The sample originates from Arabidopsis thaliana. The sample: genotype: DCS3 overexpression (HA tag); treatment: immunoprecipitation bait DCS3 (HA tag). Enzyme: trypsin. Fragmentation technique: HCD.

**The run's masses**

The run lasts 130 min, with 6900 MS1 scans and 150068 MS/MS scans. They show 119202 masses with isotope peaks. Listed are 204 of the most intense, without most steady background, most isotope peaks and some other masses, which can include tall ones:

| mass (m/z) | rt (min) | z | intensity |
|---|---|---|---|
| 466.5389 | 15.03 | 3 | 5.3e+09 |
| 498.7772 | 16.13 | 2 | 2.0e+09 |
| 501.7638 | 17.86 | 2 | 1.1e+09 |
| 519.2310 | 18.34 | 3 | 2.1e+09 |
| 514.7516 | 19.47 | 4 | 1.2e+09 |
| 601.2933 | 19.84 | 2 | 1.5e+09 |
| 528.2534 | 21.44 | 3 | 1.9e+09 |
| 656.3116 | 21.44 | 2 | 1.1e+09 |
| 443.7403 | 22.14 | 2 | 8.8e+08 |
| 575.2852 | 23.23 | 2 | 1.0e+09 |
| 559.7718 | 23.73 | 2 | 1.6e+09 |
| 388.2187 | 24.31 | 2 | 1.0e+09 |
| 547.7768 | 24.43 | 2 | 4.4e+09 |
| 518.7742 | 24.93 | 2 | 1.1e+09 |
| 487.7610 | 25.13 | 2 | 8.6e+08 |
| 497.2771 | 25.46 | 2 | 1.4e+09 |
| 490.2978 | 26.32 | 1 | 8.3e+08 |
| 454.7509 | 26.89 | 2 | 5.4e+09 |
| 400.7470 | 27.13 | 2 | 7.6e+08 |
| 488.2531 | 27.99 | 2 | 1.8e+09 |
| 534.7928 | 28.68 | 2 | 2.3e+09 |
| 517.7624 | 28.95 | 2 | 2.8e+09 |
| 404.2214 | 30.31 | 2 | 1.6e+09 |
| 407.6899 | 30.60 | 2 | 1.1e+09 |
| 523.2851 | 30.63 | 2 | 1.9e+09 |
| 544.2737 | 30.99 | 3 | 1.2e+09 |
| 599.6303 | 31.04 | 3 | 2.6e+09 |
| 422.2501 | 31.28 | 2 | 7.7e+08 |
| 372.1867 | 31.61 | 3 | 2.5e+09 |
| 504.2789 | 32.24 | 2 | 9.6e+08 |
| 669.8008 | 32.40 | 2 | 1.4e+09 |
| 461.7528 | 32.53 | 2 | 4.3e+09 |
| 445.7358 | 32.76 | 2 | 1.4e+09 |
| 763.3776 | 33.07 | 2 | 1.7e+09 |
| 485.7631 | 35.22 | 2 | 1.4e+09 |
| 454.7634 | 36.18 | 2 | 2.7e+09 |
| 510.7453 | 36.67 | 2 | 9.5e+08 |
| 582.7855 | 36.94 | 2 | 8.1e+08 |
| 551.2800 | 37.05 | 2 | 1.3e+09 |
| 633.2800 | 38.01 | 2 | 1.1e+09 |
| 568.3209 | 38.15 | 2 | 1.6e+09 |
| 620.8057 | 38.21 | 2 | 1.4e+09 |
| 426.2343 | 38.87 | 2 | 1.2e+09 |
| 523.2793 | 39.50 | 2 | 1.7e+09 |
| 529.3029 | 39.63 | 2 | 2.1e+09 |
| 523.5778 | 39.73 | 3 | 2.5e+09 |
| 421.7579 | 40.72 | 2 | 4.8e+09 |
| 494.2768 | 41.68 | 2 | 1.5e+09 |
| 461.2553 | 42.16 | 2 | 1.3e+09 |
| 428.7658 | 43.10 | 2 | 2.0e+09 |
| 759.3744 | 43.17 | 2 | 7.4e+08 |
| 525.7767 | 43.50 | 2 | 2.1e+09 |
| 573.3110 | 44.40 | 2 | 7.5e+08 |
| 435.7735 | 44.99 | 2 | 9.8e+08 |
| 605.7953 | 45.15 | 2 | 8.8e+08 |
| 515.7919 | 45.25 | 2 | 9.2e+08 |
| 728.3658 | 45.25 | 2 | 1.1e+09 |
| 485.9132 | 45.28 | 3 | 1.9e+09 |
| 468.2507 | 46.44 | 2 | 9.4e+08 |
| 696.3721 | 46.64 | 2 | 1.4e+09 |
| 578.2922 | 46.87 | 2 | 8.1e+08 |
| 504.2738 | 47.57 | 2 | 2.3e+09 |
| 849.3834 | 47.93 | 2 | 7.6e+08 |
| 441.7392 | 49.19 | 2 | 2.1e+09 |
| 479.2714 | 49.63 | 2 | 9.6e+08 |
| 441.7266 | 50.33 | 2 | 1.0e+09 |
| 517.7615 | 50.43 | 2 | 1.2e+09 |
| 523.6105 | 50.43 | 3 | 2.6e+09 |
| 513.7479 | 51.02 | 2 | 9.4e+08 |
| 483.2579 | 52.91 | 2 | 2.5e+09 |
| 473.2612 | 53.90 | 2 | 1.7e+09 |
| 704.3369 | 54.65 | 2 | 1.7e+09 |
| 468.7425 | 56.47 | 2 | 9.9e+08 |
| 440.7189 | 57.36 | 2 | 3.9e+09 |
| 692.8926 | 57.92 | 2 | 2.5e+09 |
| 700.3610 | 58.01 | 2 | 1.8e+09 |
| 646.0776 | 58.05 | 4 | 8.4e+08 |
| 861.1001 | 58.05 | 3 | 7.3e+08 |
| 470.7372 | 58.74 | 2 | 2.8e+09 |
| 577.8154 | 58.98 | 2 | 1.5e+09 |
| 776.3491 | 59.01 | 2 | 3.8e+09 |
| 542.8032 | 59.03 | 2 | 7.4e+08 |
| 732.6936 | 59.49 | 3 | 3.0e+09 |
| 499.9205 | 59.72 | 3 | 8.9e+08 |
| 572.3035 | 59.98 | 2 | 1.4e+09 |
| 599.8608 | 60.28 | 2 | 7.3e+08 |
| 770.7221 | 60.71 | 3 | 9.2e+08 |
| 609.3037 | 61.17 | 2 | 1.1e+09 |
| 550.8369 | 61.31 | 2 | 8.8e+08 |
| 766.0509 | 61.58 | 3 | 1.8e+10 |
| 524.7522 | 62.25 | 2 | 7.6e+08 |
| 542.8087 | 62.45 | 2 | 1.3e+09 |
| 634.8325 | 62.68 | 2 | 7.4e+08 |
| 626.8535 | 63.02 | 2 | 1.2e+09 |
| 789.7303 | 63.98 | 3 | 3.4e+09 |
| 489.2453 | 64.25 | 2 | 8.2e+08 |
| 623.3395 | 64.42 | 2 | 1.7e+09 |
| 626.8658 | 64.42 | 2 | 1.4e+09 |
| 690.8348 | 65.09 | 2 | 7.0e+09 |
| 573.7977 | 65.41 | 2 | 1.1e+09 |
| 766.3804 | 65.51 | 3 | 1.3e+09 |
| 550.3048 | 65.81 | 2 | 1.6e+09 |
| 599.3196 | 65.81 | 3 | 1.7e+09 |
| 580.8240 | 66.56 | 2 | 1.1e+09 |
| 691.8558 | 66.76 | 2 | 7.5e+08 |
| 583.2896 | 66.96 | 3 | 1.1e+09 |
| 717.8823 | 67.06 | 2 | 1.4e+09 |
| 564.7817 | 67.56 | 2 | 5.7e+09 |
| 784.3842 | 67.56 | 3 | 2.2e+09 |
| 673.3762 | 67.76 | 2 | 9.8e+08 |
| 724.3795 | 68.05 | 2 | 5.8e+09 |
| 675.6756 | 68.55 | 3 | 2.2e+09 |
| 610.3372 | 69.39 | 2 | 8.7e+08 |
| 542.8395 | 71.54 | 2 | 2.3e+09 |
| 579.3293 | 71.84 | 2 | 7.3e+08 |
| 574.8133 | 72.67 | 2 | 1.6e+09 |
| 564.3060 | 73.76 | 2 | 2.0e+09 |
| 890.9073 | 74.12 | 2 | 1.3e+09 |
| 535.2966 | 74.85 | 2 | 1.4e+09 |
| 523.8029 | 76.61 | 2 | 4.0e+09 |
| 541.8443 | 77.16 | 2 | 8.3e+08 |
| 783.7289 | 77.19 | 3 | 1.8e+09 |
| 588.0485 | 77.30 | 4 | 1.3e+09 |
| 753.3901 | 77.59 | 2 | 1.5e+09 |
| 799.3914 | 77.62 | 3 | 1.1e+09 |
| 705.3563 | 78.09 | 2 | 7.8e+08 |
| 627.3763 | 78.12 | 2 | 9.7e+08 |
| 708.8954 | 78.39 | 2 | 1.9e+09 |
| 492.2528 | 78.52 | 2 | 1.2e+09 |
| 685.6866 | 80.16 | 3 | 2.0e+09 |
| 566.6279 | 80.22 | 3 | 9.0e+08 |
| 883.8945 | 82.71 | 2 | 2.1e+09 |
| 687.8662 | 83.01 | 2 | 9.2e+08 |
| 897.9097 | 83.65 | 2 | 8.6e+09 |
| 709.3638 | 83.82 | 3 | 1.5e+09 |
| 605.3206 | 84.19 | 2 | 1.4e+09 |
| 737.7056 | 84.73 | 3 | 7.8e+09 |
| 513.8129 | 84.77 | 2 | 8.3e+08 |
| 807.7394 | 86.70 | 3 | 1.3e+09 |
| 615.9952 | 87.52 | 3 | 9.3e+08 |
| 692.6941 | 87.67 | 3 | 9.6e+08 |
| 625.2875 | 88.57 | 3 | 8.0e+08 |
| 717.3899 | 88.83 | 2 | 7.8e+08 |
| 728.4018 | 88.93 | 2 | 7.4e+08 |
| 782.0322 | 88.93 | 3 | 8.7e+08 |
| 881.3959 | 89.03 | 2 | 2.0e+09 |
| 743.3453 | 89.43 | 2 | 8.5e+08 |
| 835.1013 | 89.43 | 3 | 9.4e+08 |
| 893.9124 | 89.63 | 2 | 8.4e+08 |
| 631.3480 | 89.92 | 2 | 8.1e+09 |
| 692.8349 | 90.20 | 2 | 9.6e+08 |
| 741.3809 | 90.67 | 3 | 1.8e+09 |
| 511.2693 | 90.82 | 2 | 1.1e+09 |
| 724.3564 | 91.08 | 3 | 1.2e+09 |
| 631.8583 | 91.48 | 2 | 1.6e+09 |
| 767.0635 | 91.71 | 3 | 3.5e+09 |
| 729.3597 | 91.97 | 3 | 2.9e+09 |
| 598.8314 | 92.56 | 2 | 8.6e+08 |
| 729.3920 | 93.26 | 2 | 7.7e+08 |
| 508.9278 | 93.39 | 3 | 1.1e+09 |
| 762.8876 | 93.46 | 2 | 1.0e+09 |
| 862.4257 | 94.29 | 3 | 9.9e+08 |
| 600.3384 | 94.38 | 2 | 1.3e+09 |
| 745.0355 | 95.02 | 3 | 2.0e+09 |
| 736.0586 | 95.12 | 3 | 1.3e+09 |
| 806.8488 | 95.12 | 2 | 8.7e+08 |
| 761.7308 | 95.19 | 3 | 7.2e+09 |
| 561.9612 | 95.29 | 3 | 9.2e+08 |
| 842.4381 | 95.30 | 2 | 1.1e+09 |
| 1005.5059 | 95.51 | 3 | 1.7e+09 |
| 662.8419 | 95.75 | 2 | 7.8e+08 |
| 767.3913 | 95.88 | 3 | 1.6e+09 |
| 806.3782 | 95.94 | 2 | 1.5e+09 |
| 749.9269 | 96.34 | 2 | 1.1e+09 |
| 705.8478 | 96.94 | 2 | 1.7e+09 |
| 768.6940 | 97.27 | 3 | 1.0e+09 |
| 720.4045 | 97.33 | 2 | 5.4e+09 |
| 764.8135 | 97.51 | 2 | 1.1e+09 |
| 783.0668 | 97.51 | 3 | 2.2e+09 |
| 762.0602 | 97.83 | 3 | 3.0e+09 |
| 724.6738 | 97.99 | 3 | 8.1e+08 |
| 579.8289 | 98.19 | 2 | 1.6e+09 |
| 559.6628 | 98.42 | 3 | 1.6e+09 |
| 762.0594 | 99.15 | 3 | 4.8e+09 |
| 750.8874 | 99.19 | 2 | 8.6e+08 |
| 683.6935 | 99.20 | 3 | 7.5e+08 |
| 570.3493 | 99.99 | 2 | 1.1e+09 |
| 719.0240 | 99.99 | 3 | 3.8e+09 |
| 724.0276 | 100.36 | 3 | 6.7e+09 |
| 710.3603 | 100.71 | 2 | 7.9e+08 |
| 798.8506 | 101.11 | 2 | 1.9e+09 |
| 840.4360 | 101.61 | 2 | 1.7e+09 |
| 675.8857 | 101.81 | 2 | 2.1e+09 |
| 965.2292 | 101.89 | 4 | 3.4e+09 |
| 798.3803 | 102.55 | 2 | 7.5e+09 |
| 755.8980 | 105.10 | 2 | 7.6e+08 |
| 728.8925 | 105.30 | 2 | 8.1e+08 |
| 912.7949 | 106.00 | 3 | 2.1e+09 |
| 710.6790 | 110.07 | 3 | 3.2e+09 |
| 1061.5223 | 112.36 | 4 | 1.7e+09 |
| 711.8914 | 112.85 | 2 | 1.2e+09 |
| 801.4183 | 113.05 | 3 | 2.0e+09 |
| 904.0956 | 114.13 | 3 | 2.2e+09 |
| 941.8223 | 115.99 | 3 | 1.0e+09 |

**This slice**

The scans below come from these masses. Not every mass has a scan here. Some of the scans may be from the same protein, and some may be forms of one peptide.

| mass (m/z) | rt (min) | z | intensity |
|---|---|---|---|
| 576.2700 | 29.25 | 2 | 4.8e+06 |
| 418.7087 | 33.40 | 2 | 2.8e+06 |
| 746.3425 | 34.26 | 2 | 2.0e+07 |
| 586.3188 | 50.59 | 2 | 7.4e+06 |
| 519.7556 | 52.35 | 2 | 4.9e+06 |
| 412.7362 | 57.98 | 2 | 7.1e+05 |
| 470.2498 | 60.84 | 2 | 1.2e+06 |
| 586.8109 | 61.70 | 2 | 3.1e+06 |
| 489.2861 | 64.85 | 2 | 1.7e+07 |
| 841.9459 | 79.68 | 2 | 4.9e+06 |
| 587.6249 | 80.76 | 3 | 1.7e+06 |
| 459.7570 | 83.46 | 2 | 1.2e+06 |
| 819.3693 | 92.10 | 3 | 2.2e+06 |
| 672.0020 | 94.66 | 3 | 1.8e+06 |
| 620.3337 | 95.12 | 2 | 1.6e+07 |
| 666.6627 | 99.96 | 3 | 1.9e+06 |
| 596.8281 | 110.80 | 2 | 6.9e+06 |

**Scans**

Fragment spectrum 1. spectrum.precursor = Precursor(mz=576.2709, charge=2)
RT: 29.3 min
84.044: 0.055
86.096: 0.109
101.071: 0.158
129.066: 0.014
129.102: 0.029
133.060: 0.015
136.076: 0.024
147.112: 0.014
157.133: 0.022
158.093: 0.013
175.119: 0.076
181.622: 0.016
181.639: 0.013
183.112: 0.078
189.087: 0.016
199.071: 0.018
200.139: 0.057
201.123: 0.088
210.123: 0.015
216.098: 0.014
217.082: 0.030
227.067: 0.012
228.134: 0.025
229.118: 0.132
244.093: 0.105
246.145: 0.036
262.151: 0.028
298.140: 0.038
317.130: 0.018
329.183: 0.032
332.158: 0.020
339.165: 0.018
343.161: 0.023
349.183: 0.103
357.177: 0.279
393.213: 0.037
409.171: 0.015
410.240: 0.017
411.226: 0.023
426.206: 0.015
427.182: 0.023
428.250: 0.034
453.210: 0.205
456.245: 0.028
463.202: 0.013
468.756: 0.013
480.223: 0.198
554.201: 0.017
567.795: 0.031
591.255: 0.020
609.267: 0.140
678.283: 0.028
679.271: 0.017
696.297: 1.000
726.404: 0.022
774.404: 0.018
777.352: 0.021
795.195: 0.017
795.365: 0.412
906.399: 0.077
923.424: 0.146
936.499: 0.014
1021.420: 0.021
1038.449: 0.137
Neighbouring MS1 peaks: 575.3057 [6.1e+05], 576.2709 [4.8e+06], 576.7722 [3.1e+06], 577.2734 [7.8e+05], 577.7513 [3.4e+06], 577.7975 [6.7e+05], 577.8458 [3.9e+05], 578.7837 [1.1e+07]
Interpreted peaks: y6 (696.297) | y7 (795.365) | b3 (357.177) | y8-H2O²⁺ (453.210) | y4 (480.223) | imm. Q (101.071) | y8 (923.424) | y5 (609.267) | y9 (1038.449) | b2 (229.118) | imm. L/I (86.096) | int(DQ) (244.093) | y3 (349.183) | a2 (201.123) | y8-NH3 (906.399) | y1 (175.119) | int(QV-CO) (200.139) | imm. E-H2O (84.044) | a4 (428.250) | a3 (329.183) | int(SE) (217.082) | y6-H2O (678.283) | y2 (262.151) | b4 (456.245) | int(QV) (228.134) | int(DQV) (343.161) | y9-NH3 (1021.420) | y7-H2O (777.352) | y3-NH3 (332.158) | y5-H2O (591.255) | int(SE-H2O) (199.071) | b3-H2O (339.165) | y6-NH3 (679.271) | int(SE-CO) (189.087) | int(DQ-CO) (216.098) | y1-NH3 (158.093)
Sequence: LDQVSEMSSR
Reliability: 99%
From: 25.3 kDa vesicle transport protein SEC22-1 (SEC221, Q94AU2)

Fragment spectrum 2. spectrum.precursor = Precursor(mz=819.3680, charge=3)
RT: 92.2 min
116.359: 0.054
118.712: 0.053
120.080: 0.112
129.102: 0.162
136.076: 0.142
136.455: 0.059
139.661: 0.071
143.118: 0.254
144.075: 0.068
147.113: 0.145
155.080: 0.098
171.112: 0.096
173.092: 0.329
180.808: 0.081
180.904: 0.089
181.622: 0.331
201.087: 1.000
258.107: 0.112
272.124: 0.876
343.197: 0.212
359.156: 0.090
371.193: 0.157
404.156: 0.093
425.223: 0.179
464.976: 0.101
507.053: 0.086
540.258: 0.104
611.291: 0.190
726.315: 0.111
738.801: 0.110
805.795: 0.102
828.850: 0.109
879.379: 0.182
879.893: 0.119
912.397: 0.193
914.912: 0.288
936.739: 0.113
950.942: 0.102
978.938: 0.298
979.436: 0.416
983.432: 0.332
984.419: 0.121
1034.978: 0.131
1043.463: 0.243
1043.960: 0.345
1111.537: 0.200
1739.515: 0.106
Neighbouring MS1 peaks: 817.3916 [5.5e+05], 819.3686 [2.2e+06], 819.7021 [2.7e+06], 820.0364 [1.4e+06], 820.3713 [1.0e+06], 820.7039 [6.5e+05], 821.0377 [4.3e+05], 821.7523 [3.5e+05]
Interpreted peaks: b2 (201.087) | b3 (272.124) | y18²⁺ M+1 (979.436) | y19²⁺ M+1 (1043.960) | y8 (983.432) | a2 (173.092) | y18²⁺ (978.938) | y16²⁺ (914.912) | int(AV-CO) (143.118) | y19²⁺ (1043.463) | a4 (343.197) | y9 (1111.537) | y7 (912.397) | y5 (611.291) | y15²⁺ (879.379) | y3 (425.223) | y1-H2O (129.102) | b4 (371.193) | y1 (147.113) | b11-H2O (984.419) | int(EGA) (258.107) | imm. F (120.080) | y6 (726.315) | y4 (540.258) | int(AV) (171.112)
Sequence: AEAVEGAATSDDDLKAWDADFMK
Reliability: 99%
From: SKP1-like protein 1A (SKP1A, Q39255)

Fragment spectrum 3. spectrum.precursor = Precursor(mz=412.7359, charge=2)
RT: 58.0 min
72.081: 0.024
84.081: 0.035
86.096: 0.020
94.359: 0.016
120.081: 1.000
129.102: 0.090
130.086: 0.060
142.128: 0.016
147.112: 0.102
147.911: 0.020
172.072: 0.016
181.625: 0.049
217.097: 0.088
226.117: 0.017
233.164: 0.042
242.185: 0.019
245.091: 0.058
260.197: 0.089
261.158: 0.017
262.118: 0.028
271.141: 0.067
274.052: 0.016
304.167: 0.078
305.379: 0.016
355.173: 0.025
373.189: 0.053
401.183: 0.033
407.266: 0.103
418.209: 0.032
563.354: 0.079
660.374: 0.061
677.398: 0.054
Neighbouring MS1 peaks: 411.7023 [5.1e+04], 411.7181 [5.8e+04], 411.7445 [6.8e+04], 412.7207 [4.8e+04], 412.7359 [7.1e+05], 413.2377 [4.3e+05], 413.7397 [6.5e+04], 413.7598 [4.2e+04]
Interpreted peaks: imm. F (120.081) | y3 (407.266) | y1 (147.112) | y1-H2O (129.102) | y2 (260.197) | y5 (563.354) | int(GVF) (304.167) | int(NGV) (271.141) | y6-NH3 (660.374) | y1-NH3 (130.086) | b2-NH3 (245.091) | y6 (677.398) | int(FL-CO) (233.164) | imm. K-NH3 (84.081) | b4-NH3 (401.183) | b4 (418.209) | b2 (262.118) | imm. V (72.081) | imm. L/I (86.096) | y2-H2O (242.185) | int(FL) (261.158) | int(NG) (172.072)
Sequence: FNGVFLK
Reliability: 99%
From: Large ribosomal subunit protein uL30y (RPL7B, P60040) (or a close relative)

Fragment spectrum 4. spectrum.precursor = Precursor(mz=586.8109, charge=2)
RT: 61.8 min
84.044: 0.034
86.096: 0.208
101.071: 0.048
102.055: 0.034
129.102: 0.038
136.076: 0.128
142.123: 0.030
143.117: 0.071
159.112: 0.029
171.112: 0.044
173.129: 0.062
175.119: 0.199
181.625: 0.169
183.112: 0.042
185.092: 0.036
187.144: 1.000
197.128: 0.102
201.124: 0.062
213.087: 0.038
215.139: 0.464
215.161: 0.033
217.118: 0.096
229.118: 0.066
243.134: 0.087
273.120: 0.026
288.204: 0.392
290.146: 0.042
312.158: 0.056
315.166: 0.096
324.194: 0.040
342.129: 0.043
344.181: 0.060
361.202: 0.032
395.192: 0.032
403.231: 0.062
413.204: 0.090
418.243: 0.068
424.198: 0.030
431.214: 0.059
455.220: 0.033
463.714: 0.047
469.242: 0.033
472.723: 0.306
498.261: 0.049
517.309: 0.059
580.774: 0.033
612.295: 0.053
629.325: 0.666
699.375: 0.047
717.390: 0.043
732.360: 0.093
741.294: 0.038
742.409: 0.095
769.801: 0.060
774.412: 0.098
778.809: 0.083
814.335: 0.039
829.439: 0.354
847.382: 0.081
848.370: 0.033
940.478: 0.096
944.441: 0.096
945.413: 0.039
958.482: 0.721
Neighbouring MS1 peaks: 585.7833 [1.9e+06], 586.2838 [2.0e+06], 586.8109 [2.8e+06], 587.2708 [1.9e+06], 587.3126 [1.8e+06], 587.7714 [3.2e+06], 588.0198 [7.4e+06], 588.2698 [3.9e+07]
Interpreted peaks: -
Sequence: no reliable match

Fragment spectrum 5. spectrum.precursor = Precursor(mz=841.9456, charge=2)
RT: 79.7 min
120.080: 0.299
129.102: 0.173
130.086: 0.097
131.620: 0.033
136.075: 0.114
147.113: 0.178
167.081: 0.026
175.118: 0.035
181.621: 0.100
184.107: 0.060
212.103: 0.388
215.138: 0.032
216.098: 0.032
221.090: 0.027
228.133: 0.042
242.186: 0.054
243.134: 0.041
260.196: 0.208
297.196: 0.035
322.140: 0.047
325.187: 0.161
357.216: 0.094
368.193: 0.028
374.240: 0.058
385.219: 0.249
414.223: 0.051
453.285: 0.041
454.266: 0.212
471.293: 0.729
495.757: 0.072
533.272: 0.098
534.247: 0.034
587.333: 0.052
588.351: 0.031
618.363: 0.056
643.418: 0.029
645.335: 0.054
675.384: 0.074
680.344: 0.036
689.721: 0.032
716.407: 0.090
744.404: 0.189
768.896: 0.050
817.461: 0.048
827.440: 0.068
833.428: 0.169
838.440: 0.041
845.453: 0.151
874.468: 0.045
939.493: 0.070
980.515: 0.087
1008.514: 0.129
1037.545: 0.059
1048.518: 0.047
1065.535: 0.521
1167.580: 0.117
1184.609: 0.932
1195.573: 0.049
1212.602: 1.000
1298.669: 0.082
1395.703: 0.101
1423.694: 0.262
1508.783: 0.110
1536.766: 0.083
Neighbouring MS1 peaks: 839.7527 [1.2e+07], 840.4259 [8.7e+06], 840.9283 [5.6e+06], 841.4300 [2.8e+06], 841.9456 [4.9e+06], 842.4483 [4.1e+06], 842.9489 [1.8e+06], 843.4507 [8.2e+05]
Interpreted peaks: b10 (1212.602) | a10 (1184.609) | y4 (471.293) | b9 (1065.535) | int(PN) (212.103) | imm. F (120.080) | b12 (1423.694) | b3 (385.219) | y4-NH3 (454.266) | y2 (260.196) | b6 (744.404) | y1 (147.113) | y1-H2O (129.102) | precursor-NH3²⁺ (833.428) | int(PNL) (325.187) | b7 (845.453) | b8 (1008.514) | imm. Y (136.075) | y13-H2O (1508.783) | a12 (1395.703) | b9²⁺ (533.272) | y1-NH3 (130.086) | y3-NH3 (357.216) | a6 (716.407) | a8 (980.515) | y11 (1298.669) | y6 (675.384) | b8-H2O²⁺ (495.757) | y8 (939.493) | b7-H2O (827.440) | int(PN-CO) (184.107) | a9 (1037.545) | y3 (374.240) | y5 (618.363) | y2-H2O (242.186) | b5 (645.335) | b7-H2O²⁺ (414.223) | b13²⁺ (768.896) | b10-NH3 (1195.573) | a7 (817.461) | int(TYG) (322.140) | b9-NH3 (1048.518) | int(NL) (228.133) | y7 (838.440) | b3-NH3 (368.193) | int(YG) (221.090)
Sequence: RVEPYVTYGFPNLK
Reliability: 99%
From: Large ribosomal subunit protein uL30y (RPL7B, P60040)

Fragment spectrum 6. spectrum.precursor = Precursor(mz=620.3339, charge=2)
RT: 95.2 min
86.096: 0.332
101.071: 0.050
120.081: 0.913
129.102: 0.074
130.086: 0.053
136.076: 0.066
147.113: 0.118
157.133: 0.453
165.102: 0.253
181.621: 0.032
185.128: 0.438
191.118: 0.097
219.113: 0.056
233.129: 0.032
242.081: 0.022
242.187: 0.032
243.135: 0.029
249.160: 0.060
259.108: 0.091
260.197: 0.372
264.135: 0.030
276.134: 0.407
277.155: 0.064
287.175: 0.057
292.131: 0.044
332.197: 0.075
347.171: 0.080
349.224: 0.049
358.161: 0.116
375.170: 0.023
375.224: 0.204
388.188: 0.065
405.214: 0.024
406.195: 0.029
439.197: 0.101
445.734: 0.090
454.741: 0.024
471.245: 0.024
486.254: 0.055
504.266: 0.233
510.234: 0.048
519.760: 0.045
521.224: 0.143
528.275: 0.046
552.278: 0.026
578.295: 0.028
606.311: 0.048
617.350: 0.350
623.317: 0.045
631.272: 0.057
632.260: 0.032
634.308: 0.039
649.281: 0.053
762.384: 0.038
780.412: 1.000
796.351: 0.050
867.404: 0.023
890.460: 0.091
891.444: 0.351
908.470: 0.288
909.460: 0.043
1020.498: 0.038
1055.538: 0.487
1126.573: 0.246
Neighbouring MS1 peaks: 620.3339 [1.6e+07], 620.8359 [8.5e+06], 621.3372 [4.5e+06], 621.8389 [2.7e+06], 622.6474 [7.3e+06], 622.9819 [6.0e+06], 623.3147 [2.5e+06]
Interpreted peaks: y6 (780.412) | imm. F (120.081) | y8 (1055.538) | a2 (157.133) | b2 (185.128) | int(FQ) (276.134) | y2 (260.197) | y7-NH3 (891.444) | y5 (617.350) | imm. L/I (86.096) | y7 (908.470) | y9 (1126.573) | y4 (504.266) | y3 (375.224) | int(YLED) (521.224) | y1 (147.113) | int(LED) (358.161) | int(FQY) (439.197) | int(AF-CO) (191.118) | y7-H2O (890.460) | y7-H2O²⁺ (445.734) | int(AFQ) (347.171) | b3 (332.197) | y1-H2O (129.102) | imm. Y (136.076) | int(YLE-H2O) (388.188) | int(YL) (277.155) | int(YL-CO) (249.160) | int(AF) (219.113) | y4-H2O (486.254) | y1-NH3 (130.086) | imm. Q (101.071) | int(AFQY) (510.234) | y8²⁺ (528.275) | y8-NH3²⁺ (519.760) | b5 (623.317) | int(QY) (292.131) | y2-H2O (242.187) | int(QY-CO) (264.135) | int(YLE) (406.195) | int(LE) (243.135) | int(FQYL) (552.278) | y7²⁺ (454.741) | int(LEDL) (471.245) | int(QYL) (405.214)
Sequence: LAFQYLEDLK
Reliability: 99%
From: 25.3 kDa vesicle transport protein SEC22-1 (SEC221, Q94AU2)

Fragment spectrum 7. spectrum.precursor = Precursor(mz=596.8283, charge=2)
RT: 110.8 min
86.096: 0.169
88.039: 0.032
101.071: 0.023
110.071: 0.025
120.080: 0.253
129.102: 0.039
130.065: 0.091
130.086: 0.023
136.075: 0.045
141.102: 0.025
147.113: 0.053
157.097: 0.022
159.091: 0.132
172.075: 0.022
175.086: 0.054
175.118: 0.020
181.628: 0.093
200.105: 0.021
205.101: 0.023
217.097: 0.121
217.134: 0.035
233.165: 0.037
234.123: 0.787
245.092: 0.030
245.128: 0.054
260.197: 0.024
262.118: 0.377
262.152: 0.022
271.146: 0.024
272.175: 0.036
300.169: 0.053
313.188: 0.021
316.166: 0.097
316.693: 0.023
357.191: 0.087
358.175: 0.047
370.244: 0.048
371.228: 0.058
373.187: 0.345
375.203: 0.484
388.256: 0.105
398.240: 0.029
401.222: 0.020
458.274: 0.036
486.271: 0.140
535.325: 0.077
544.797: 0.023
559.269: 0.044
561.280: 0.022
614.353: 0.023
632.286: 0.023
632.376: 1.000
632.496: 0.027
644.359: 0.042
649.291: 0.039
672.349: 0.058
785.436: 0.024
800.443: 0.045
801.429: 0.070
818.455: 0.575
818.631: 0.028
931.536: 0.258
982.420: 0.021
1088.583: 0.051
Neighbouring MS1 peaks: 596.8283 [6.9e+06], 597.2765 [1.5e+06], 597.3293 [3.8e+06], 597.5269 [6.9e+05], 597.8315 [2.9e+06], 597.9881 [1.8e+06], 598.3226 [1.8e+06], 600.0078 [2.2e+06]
Interpreted peaks: y5 (632.376) | a2 (234.123) | y6 (818.455) | b3 (375.203) | b2 (262.118) | int(PFQ) (373.187) | y7 (931.536) | imm. F (120.080) | imm. L/I (86.096) | int(PFQL) (486.271) | imm. W (159.091) | y3 (388.256) | b3-H2O (357.191) | y4 (535.325) | y6-NH3 (801.429) | y3-NH3 (371.228) | int(PF) (245.128) | int(LW) (300.169) | y1 (147.113) | y3-H2O (370.244) | b3-NH3 (358.175) | int(WPFQ) (559.269) | y1-H2O (129.102) | int(LW-CO) (272.175) | int(PF-CO) (217.134) | b2-NH3 (245.092) | y2 (260.197) | imm. Q (101.071) | y5²⁺ (316.693) | y1-NH3 (130.086) | b4 (561.280) | y6-NH3²⁺ (401.222)
Sequence: NFLWPFQLK
Reliability: 99%
From: Large ribosomal subunit protein uL30y (RPL7B, P60040) (or a close relative)

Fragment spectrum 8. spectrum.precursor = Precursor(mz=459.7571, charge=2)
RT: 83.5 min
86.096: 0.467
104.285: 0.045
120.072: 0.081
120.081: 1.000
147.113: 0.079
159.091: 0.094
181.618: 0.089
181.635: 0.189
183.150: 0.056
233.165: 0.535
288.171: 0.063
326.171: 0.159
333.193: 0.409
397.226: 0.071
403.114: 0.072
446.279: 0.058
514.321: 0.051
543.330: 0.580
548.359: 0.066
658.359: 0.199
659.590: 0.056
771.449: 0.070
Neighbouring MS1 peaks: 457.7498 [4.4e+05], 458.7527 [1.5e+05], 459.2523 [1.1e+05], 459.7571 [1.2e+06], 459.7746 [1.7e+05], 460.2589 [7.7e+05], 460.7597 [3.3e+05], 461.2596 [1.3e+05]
Interpreted peaks: imm. F (120.081) | y4 (543.330) | a2 (233.165) | imm. L/I (86.096) | y2 (333.193) | y5 (658.359) | int(IDP) (326.171) | imm. W (159.091) | y1 (147.113) | int(PLW) (397.226) | y6 (771.449) | y3 (446.279)
Sequence: FIDPLWK
Reliability: 99%
From: hypothetical protein (AT9943_LOCUS5059, A0A7G2E7P8)

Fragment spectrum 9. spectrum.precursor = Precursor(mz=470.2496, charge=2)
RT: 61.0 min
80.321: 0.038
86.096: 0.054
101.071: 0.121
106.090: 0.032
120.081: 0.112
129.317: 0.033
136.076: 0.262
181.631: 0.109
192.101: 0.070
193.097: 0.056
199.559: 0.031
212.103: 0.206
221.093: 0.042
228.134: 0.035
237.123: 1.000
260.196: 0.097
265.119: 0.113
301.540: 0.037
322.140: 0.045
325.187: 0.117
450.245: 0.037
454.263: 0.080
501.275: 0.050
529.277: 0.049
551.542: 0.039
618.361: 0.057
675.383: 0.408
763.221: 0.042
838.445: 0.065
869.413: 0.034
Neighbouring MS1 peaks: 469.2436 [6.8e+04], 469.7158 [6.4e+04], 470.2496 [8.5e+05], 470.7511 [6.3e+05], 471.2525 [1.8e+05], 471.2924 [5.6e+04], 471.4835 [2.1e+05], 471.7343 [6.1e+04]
Relative to scan 5, the neutral mass is about 743.39 Da lighter. Recurring here: scan 5's y2, y5, y6 and y7. Moved by the same mass: scan 5's b8 to 265.119 (b2 here), b9 to 322.140 (b3 here).
Interpreted peaks: a2 (237.123) | y6 (675.383) | imm. Y (136.076) | int(PN) (212.103) | int(PNL) (325.187) | b2 (265.119) | imm. F (120.081) | y2 (260.196) | y4-NH3 (454.263) | y7 (838.445) | y5 (618.361) | int(YG-CO) (193.097) | imm. L/I (86.096) | b3 (322.140) | int(YG) (221.093) | int(NL) (228.134)
Sequence: TYGFPNLK
Reliability: 95%
From: Large ribosomal subunit protein uL30y (RPL7B, P60040)

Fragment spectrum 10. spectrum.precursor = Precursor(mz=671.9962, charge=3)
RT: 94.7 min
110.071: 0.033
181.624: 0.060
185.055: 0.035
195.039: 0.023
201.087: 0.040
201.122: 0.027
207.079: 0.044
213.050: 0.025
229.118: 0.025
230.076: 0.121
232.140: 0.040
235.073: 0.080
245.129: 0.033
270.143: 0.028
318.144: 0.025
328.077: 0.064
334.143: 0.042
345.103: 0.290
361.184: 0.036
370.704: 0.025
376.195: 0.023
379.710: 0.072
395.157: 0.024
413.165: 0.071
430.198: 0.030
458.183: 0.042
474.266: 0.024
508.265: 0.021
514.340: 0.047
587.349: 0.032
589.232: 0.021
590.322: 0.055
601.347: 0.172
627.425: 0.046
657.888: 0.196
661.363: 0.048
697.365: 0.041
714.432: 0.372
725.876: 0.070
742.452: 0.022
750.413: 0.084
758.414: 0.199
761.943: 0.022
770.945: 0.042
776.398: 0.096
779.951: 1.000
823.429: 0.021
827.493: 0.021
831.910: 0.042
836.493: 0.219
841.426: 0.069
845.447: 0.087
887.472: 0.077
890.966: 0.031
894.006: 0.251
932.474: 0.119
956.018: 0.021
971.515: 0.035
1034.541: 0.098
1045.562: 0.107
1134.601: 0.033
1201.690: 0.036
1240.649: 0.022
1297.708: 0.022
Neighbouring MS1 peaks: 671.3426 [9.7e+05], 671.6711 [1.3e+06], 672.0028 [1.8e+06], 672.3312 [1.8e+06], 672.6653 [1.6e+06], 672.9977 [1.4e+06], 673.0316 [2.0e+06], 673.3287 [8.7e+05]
Interpreted peaks: y8 (1034.541) | y13²⁺ (776.398) | y6 (750.413) | b2 (235.073) | y7 (887.472) | y12²⁺ (725.876) | a2 (207.079) | b3 (334.143) | y14-H2O²⁺ (831.910) | y11²⁺ (697.365) | y2 (232.140) | y3 (361.184) | imm. H (110.071) | y5 (587.349) | b3-CH4SO (270.143) | y4 (474.266)
Sequence: M(ox)SVETGPYVFHYIIEGR
Reliability: 99%
From: 25.3 kDa vesicle transport protein SEC22-1 (SEC221, Q94AU2)

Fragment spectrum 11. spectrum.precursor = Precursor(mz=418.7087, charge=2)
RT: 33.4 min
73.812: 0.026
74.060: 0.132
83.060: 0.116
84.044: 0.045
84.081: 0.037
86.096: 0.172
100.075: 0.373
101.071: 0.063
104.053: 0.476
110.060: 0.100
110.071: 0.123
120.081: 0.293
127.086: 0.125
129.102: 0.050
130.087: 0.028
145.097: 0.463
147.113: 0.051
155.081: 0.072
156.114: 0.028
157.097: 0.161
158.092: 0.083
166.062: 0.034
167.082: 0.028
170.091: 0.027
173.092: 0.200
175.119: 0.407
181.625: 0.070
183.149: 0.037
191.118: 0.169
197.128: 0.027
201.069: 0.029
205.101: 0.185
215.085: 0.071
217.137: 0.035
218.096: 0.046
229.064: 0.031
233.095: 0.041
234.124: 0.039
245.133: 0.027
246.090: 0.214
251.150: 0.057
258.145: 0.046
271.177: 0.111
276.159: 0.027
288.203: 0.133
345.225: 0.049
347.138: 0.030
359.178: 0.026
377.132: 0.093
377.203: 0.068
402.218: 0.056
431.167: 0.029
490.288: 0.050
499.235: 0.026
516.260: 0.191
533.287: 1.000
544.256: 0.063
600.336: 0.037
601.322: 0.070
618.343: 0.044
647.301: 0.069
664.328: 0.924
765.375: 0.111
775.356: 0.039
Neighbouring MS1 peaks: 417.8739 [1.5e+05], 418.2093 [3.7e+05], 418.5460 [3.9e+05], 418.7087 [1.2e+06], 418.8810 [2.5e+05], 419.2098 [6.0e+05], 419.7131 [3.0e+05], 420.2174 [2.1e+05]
Interpreted peaks: y4 (533.287) | y5 (664.328) | imm. M (104.053) | a2 (145.097) | y1 (175.119) | int(MN) (246.090) | b2 (173.092) | y4-NH3 (516.260) | int(TM-CO) (205.101) | imm. L/I (86.096) | y2 (288.203) | imm. T (74.060) | y2-NH3 (271.177) | y6 (765.375) | int(MNM) (377.132) | y1-NH3 (158.092) | b2-H2O (155.081) | int(TM-H2O) (215.085) | y5-NH3 (647.301) | y3-NH3 (402.218) | int(MN-CO) (218.096) | int(TM) (233.095) | int(ML-CO) (217.137) | int(TMN) (347.138) | int(ML) (245.133)
Sequence: ATMNMLR
Reliability: 85%
From: Large ribosomal subunit protein uL30y (RPL7B, P60040)

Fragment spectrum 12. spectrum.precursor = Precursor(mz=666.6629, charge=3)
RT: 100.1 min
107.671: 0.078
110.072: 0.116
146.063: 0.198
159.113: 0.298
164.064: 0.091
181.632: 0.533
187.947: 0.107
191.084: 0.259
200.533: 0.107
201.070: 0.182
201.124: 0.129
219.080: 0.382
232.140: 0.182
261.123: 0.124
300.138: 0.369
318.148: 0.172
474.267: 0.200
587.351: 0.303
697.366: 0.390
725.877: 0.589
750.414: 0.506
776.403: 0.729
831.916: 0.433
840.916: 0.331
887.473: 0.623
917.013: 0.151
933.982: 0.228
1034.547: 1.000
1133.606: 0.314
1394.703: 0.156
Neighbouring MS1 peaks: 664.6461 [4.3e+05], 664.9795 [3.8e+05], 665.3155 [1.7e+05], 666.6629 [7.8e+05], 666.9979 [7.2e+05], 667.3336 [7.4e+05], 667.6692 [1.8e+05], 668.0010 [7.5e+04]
Relative to scan 10, the neutral mass is about 16.00 Da lighter. Recurring here: that scan's y4, y5, y6, y7, y8, y11²⁺, y12²⁺ and y13²⁺. Shifted by that mass: scan 10's b2 to 219.080, b3 to 318.148.
Interpreted peaks: y8 (1034.547) | y13²⁺ (776.403) | y7 (887.473) | y12²⁺ (725.877) | y6 (750.414) | y14-H2O²⁺ (831.916) | y11²⁺ (697.366) | b2 (219.080) | b3-H2O (300.138) | y14²⁺ (840.916) | y9 (1133.606) | y5 (587.351) | a2 (191.084) | y4 (474.267) | y2 (232.140) | b2-H2O (201.070) | b3 (318.148) | int(PY) (261.123) | imm. H (110.072)
Sequence: MSVETGPYVFHYIIEGR
Reliability: 99%
From: 25.3 kDa vesicle transport protein SEC22-1 (SEC221, Q94AU2)

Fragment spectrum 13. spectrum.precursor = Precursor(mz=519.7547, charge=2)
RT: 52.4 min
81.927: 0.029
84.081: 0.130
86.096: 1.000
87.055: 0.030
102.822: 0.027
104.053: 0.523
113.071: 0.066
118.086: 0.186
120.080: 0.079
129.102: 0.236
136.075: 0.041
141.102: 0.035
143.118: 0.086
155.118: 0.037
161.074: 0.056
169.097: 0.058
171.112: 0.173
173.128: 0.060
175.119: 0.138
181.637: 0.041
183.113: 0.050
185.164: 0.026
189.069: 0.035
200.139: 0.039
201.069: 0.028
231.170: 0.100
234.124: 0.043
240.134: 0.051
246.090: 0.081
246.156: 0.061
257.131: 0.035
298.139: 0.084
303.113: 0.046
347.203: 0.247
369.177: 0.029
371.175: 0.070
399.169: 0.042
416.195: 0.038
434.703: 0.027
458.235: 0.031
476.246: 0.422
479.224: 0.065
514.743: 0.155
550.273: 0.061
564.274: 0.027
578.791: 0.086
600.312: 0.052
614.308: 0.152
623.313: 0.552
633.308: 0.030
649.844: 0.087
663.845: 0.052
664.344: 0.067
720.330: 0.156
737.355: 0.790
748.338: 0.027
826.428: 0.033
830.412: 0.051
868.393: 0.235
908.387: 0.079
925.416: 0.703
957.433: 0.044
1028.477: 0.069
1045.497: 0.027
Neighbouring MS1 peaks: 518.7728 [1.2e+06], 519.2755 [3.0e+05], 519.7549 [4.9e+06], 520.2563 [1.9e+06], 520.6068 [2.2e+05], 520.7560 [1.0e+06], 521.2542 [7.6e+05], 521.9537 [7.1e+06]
Interpreted peaks: imm. L/I (86.096) | y6 (737.355) | y8 (925.416) | y5 (623.313) | imm. M (104.053) | y4 (476.246) | y3 (347.203) | y7 (868.393) | b2 (171.112) | y6-NH3 (720.330) | y1 (175.119) | a2 (143.118) | int(MN) (246.090) | imm. F (120.080) | y8-NH3 (908.387) | y2 (246.156) | int(GM-CO) (161.074) | int(GMN) (303.113) | b4-NH3 (399.169) | b4 (416.195) | int(GM) (189.069) | y4-H2O (458.235) | imm. N (87.055) | y7²⁺ (434.703)
Sequence: LGMNFETAR
Reliability: 99%
From: Calcium-transporting ATPase 8, plasma membrane-type (ACA8, Q9LF79)

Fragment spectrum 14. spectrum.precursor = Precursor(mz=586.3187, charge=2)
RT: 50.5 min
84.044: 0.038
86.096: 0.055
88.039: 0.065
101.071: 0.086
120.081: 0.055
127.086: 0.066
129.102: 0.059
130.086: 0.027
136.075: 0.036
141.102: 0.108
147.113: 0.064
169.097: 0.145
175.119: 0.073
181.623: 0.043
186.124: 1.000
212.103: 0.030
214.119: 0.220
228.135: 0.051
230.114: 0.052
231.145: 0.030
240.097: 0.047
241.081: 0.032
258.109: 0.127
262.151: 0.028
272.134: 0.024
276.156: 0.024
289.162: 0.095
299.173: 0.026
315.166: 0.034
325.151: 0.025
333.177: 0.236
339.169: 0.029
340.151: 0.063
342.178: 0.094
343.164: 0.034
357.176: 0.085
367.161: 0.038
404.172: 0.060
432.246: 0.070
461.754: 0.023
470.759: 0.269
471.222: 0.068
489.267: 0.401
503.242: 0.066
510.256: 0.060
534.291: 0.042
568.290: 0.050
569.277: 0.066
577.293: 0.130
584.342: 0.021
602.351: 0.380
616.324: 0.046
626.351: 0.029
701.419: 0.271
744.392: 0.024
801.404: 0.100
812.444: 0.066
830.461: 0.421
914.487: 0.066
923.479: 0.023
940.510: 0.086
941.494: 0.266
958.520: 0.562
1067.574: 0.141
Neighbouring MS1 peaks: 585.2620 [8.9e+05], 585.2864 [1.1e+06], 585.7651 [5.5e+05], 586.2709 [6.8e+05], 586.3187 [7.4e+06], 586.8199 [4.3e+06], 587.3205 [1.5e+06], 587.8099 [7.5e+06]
Interpreted peaks: a2 (186.124) | y9 (958.520) | y8 (830.461) | y5 (489.267) | y6 (602.351) | y7 (701.419) | y9-H2O²⁺ (470.759) | y9-NH3 (941.494) | y3 (333.177) | b2 (214.119) | int(QE) (258.109) | b3 (342.178) | y9-H2O (940.510) | imm. Q (101.071) | int(VQE) (357.176) | y4 (432.246) | b4 (471.222) | y1 (147.113) | y1-H2O (129.102) | imm. L/I (86.096) | int(QE-CO) (230.114) | int(VQ) (228.135) | int(QE-H2O) (240.097) | imm. E-H2O (84.044) | y3-H2O (315.166) | int(GVGE) (343.164) | int(VQE-H2O) (339.169) | y1-NH3 (130.086) | b3-NH3 (325.151) | y2 (276.156) | y6-H2O (584.342)
Sequence: NVQEVLGVGEK
Reliability: 99%
From: 25.3 kDa vesicle transport protein SEC22-1 (SEC221, Q94AU2)

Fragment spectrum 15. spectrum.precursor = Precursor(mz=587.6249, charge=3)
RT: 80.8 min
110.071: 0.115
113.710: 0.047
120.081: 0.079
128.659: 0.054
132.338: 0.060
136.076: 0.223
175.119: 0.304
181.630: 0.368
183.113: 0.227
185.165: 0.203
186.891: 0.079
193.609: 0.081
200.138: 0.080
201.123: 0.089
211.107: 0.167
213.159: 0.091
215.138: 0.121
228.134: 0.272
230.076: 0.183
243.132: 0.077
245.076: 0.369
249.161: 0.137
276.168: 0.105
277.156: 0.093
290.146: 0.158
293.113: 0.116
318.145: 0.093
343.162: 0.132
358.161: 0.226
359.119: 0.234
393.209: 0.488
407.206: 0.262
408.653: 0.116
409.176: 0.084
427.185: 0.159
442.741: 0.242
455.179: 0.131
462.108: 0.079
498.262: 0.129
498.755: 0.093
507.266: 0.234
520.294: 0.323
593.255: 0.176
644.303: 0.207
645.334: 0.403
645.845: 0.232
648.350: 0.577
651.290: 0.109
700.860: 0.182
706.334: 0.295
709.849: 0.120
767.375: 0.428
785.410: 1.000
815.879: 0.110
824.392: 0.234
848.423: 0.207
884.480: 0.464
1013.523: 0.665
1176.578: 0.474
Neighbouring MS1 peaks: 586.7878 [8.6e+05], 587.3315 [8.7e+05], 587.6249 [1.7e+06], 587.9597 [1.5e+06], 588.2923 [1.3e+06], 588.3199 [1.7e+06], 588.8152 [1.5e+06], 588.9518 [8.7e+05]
Interpreted peaks: y6 (785.410) | y8 (1013.523) | y5 (648.350) | y6²⁺ (393.209) | y9 (1176.578) | y7 (884.480) | y12²⁺ (767.375) | y10²⁺ (645.334) | int(DE) (245.076) | y4 (520.294) | y1 (175.119) | b2 (228.134) | y3 (407.206) | y7²⁺ (442.741) | y8²⁺ (507.266) | int(NDE) (359.119) | y13²⁺ (824.392) | int(DEL) (358.161) | imm. Y (136.076) | int(ND) (230.076) | y11-H2O²⁺ (700.860) | b2-NH3 (211.107) | int(LY-CO) (249.161) | b3 (343.162) | b4-NH3 (455.179) | y8-H2O²⁺ (498.262) | int(EL-CO) (215.138) | y11²⁺ (709.849) | int(YE) (293.113) | imm. H (110.071) | y13-NH3²⁺ (815.879) | y2 (276.168) | int(LY) (277.156) | y8-NH3²⁺ (498.755) | a2 (200.138) | int(EL) (243.132)
Sequence: LNDELYEVHQIMTR
Reliability: 99%
From: 25.3 kDa vesicle transport protein SEC22-1 (SEC221, Q94AU2)

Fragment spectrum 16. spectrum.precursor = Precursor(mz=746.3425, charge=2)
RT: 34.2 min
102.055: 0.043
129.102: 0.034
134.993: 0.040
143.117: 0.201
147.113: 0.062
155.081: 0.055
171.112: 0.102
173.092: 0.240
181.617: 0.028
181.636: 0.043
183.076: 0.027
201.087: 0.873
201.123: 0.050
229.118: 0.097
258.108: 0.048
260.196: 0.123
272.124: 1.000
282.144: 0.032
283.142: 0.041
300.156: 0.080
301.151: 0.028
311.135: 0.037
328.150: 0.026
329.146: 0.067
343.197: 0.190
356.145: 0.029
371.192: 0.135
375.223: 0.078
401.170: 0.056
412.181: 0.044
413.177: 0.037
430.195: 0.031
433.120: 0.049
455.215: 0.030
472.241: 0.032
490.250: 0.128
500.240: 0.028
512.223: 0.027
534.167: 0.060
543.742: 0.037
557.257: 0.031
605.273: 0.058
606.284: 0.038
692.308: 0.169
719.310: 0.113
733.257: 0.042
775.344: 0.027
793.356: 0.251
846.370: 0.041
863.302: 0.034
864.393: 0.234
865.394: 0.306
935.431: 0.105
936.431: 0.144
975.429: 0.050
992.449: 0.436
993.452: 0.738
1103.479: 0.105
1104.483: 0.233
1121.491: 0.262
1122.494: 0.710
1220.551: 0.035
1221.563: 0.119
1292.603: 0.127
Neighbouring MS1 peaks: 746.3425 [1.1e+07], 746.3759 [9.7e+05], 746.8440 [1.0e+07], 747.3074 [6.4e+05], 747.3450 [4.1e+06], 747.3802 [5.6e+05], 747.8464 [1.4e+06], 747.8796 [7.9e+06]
Relative to scan 2, this peptide measures about 964.41 Da lighter. The peaks in common include scan 2's b2, b3, b4 and y1.
Interpreted peaks: b3 (272.124) | b2 (201.087) | y10 (992.449) | y11 (1121.491) | y7 (793.356) | a2 (173.092) | y8 (864.393) | int(AV-CO) (143.117) | a4 (343.197) | y6 (692.308) | b4 (371.192) | y4 (490.250) | y2 (260.196) | y11-H2O (1103.479) | y9 (935.431) | int(AV) (171.112) | int(VE) (229.118) | int(EAV) (300.156) | y3 (375.223) | int(EGAA) (329.146) | y1 (147.113) | y5 (605.273) | int(VE-CO) (201.123) | y10-NH3 (975.429) | int(SDDD) (433.120) | int(EGA) (258.108) | imm. E (102.055) | y1-H2O (129.102) | int(EAV-H2O) (282.144) | y4-H2O (472.241) | b6 (557.257) | int(GAAT) (301.151) | b2-H2O (183.076) | y7-H2O (775.344)
Sequence: AEAVEGAATSDDDLK
Reliability: 99%
From: SKP1-like protein 1A (SKP1A, Q39255)

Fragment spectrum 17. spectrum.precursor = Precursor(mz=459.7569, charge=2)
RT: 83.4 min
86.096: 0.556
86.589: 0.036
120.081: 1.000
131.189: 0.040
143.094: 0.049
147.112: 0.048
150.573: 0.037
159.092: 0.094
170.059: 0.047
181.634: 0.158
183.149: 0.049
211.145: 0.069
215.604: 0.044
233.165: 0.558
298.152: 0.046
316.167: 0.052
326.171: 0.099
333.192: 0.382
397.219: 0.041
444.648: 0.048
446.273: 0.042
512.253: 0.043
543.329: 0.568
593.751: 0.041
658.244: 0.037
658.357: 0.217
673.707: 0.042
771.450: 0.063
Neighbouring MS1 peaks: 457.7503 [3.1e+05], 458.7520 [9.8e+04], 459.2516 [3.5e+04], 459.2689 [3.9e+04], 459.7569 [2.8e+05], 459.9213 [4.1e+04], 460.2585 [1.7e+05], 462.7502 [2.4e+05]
Same precursor as scan 8 and at about the same time. The peaks in common include scan 8's y1, y2, y3, y4, y5 and y6.
Interpreted peaks: imm. F (120.081) | y4 (543.329) | a2 (233.165) | imm. L/I (86.096) | y2 (333.192) | y5 (658.357) | int(IDP) (326.171) | imm. W (159.092) | int(PL) (211.145) | y6 (771.450) | y2-NH3 (316.167) | int(PL-CO) (183.149) | y1 (147.112) | int(DPLW) (512.253) | y3 (446.273)
Sequence: FIDPLWK
Reliability: 99%
From: hypothetical protein (AT9943_LOCUS5059, A0A7G2E7P8)

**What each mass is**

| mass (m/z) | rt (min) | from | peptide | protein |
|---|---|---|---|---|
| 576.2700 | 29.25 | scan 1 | LDQVSEMSSR | SEC221 |
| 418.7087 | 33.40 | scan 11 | ATMNMLR | RPL7B |
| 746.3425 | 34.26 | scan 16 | AEAVEGAATSDDDLK | SKP1A |
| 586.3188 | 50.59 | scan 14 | NVQEVLGVGEK | SEC221 |
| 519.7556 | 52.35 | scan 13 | LGMNFETAR | ACA8 |
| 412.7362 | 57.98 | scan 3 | FNGVFLK | RPL7B (or a close relative) |
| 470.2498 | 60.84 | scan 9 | TYGFPNLK | RPL7B |
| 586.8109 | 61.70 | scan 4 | unknown | - |
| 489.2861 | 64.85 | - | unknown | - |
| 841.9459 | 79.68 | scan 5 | RVEPYVTYGFPNLK | RPL7B |
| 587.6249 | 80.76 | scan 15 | LNDELYEVHQIMTR | SEC221 |
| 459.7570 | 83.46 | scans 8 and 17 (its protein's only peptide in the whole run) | FIDPLWK | hypothetical protein (A0A7G2E7P8) (rests on one peptide) |
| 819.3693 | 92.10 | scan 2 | AEAVEGAATSDDDLKAWDADFMK | SKP1A |
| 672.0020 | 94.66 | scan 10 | M(ox)SVETGPYVFHYIIEGR | SEC221 |
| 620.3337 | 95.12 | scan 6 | LAFQYLEDLK | SEC221 |
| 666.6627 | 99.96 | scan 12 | MSVETGPYVFHYIIEGR | SEC221 |
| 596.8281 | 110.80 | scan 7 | NFLWPFQLK | RPL7B (or a close relative) |

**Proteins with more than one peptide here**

- Scans 1, 6, 10, 12, 14 and 15: 5 peptides of 25.3 kDa vesicle transport protein SEC22-1 (SEC221, Q94AU2). These scans cover residues 53-69, 84-93 and 139-173 of its 218 residues.
- Scans 2 and 16: 2 peptides of SKP1-like protein 1A (SKP1A, Q39255). These scans cover residues 70-92 of its 160 residues.
- Scans 3, 5, 7, 9 and 11: 5 peptides of Large ribosomal subunit protein uL30y (RPL7B, P60040). These scans cover residues 112-118, 122-142 and 200-208 of its 242 residues. 2 of the peptides could also come from a close relative.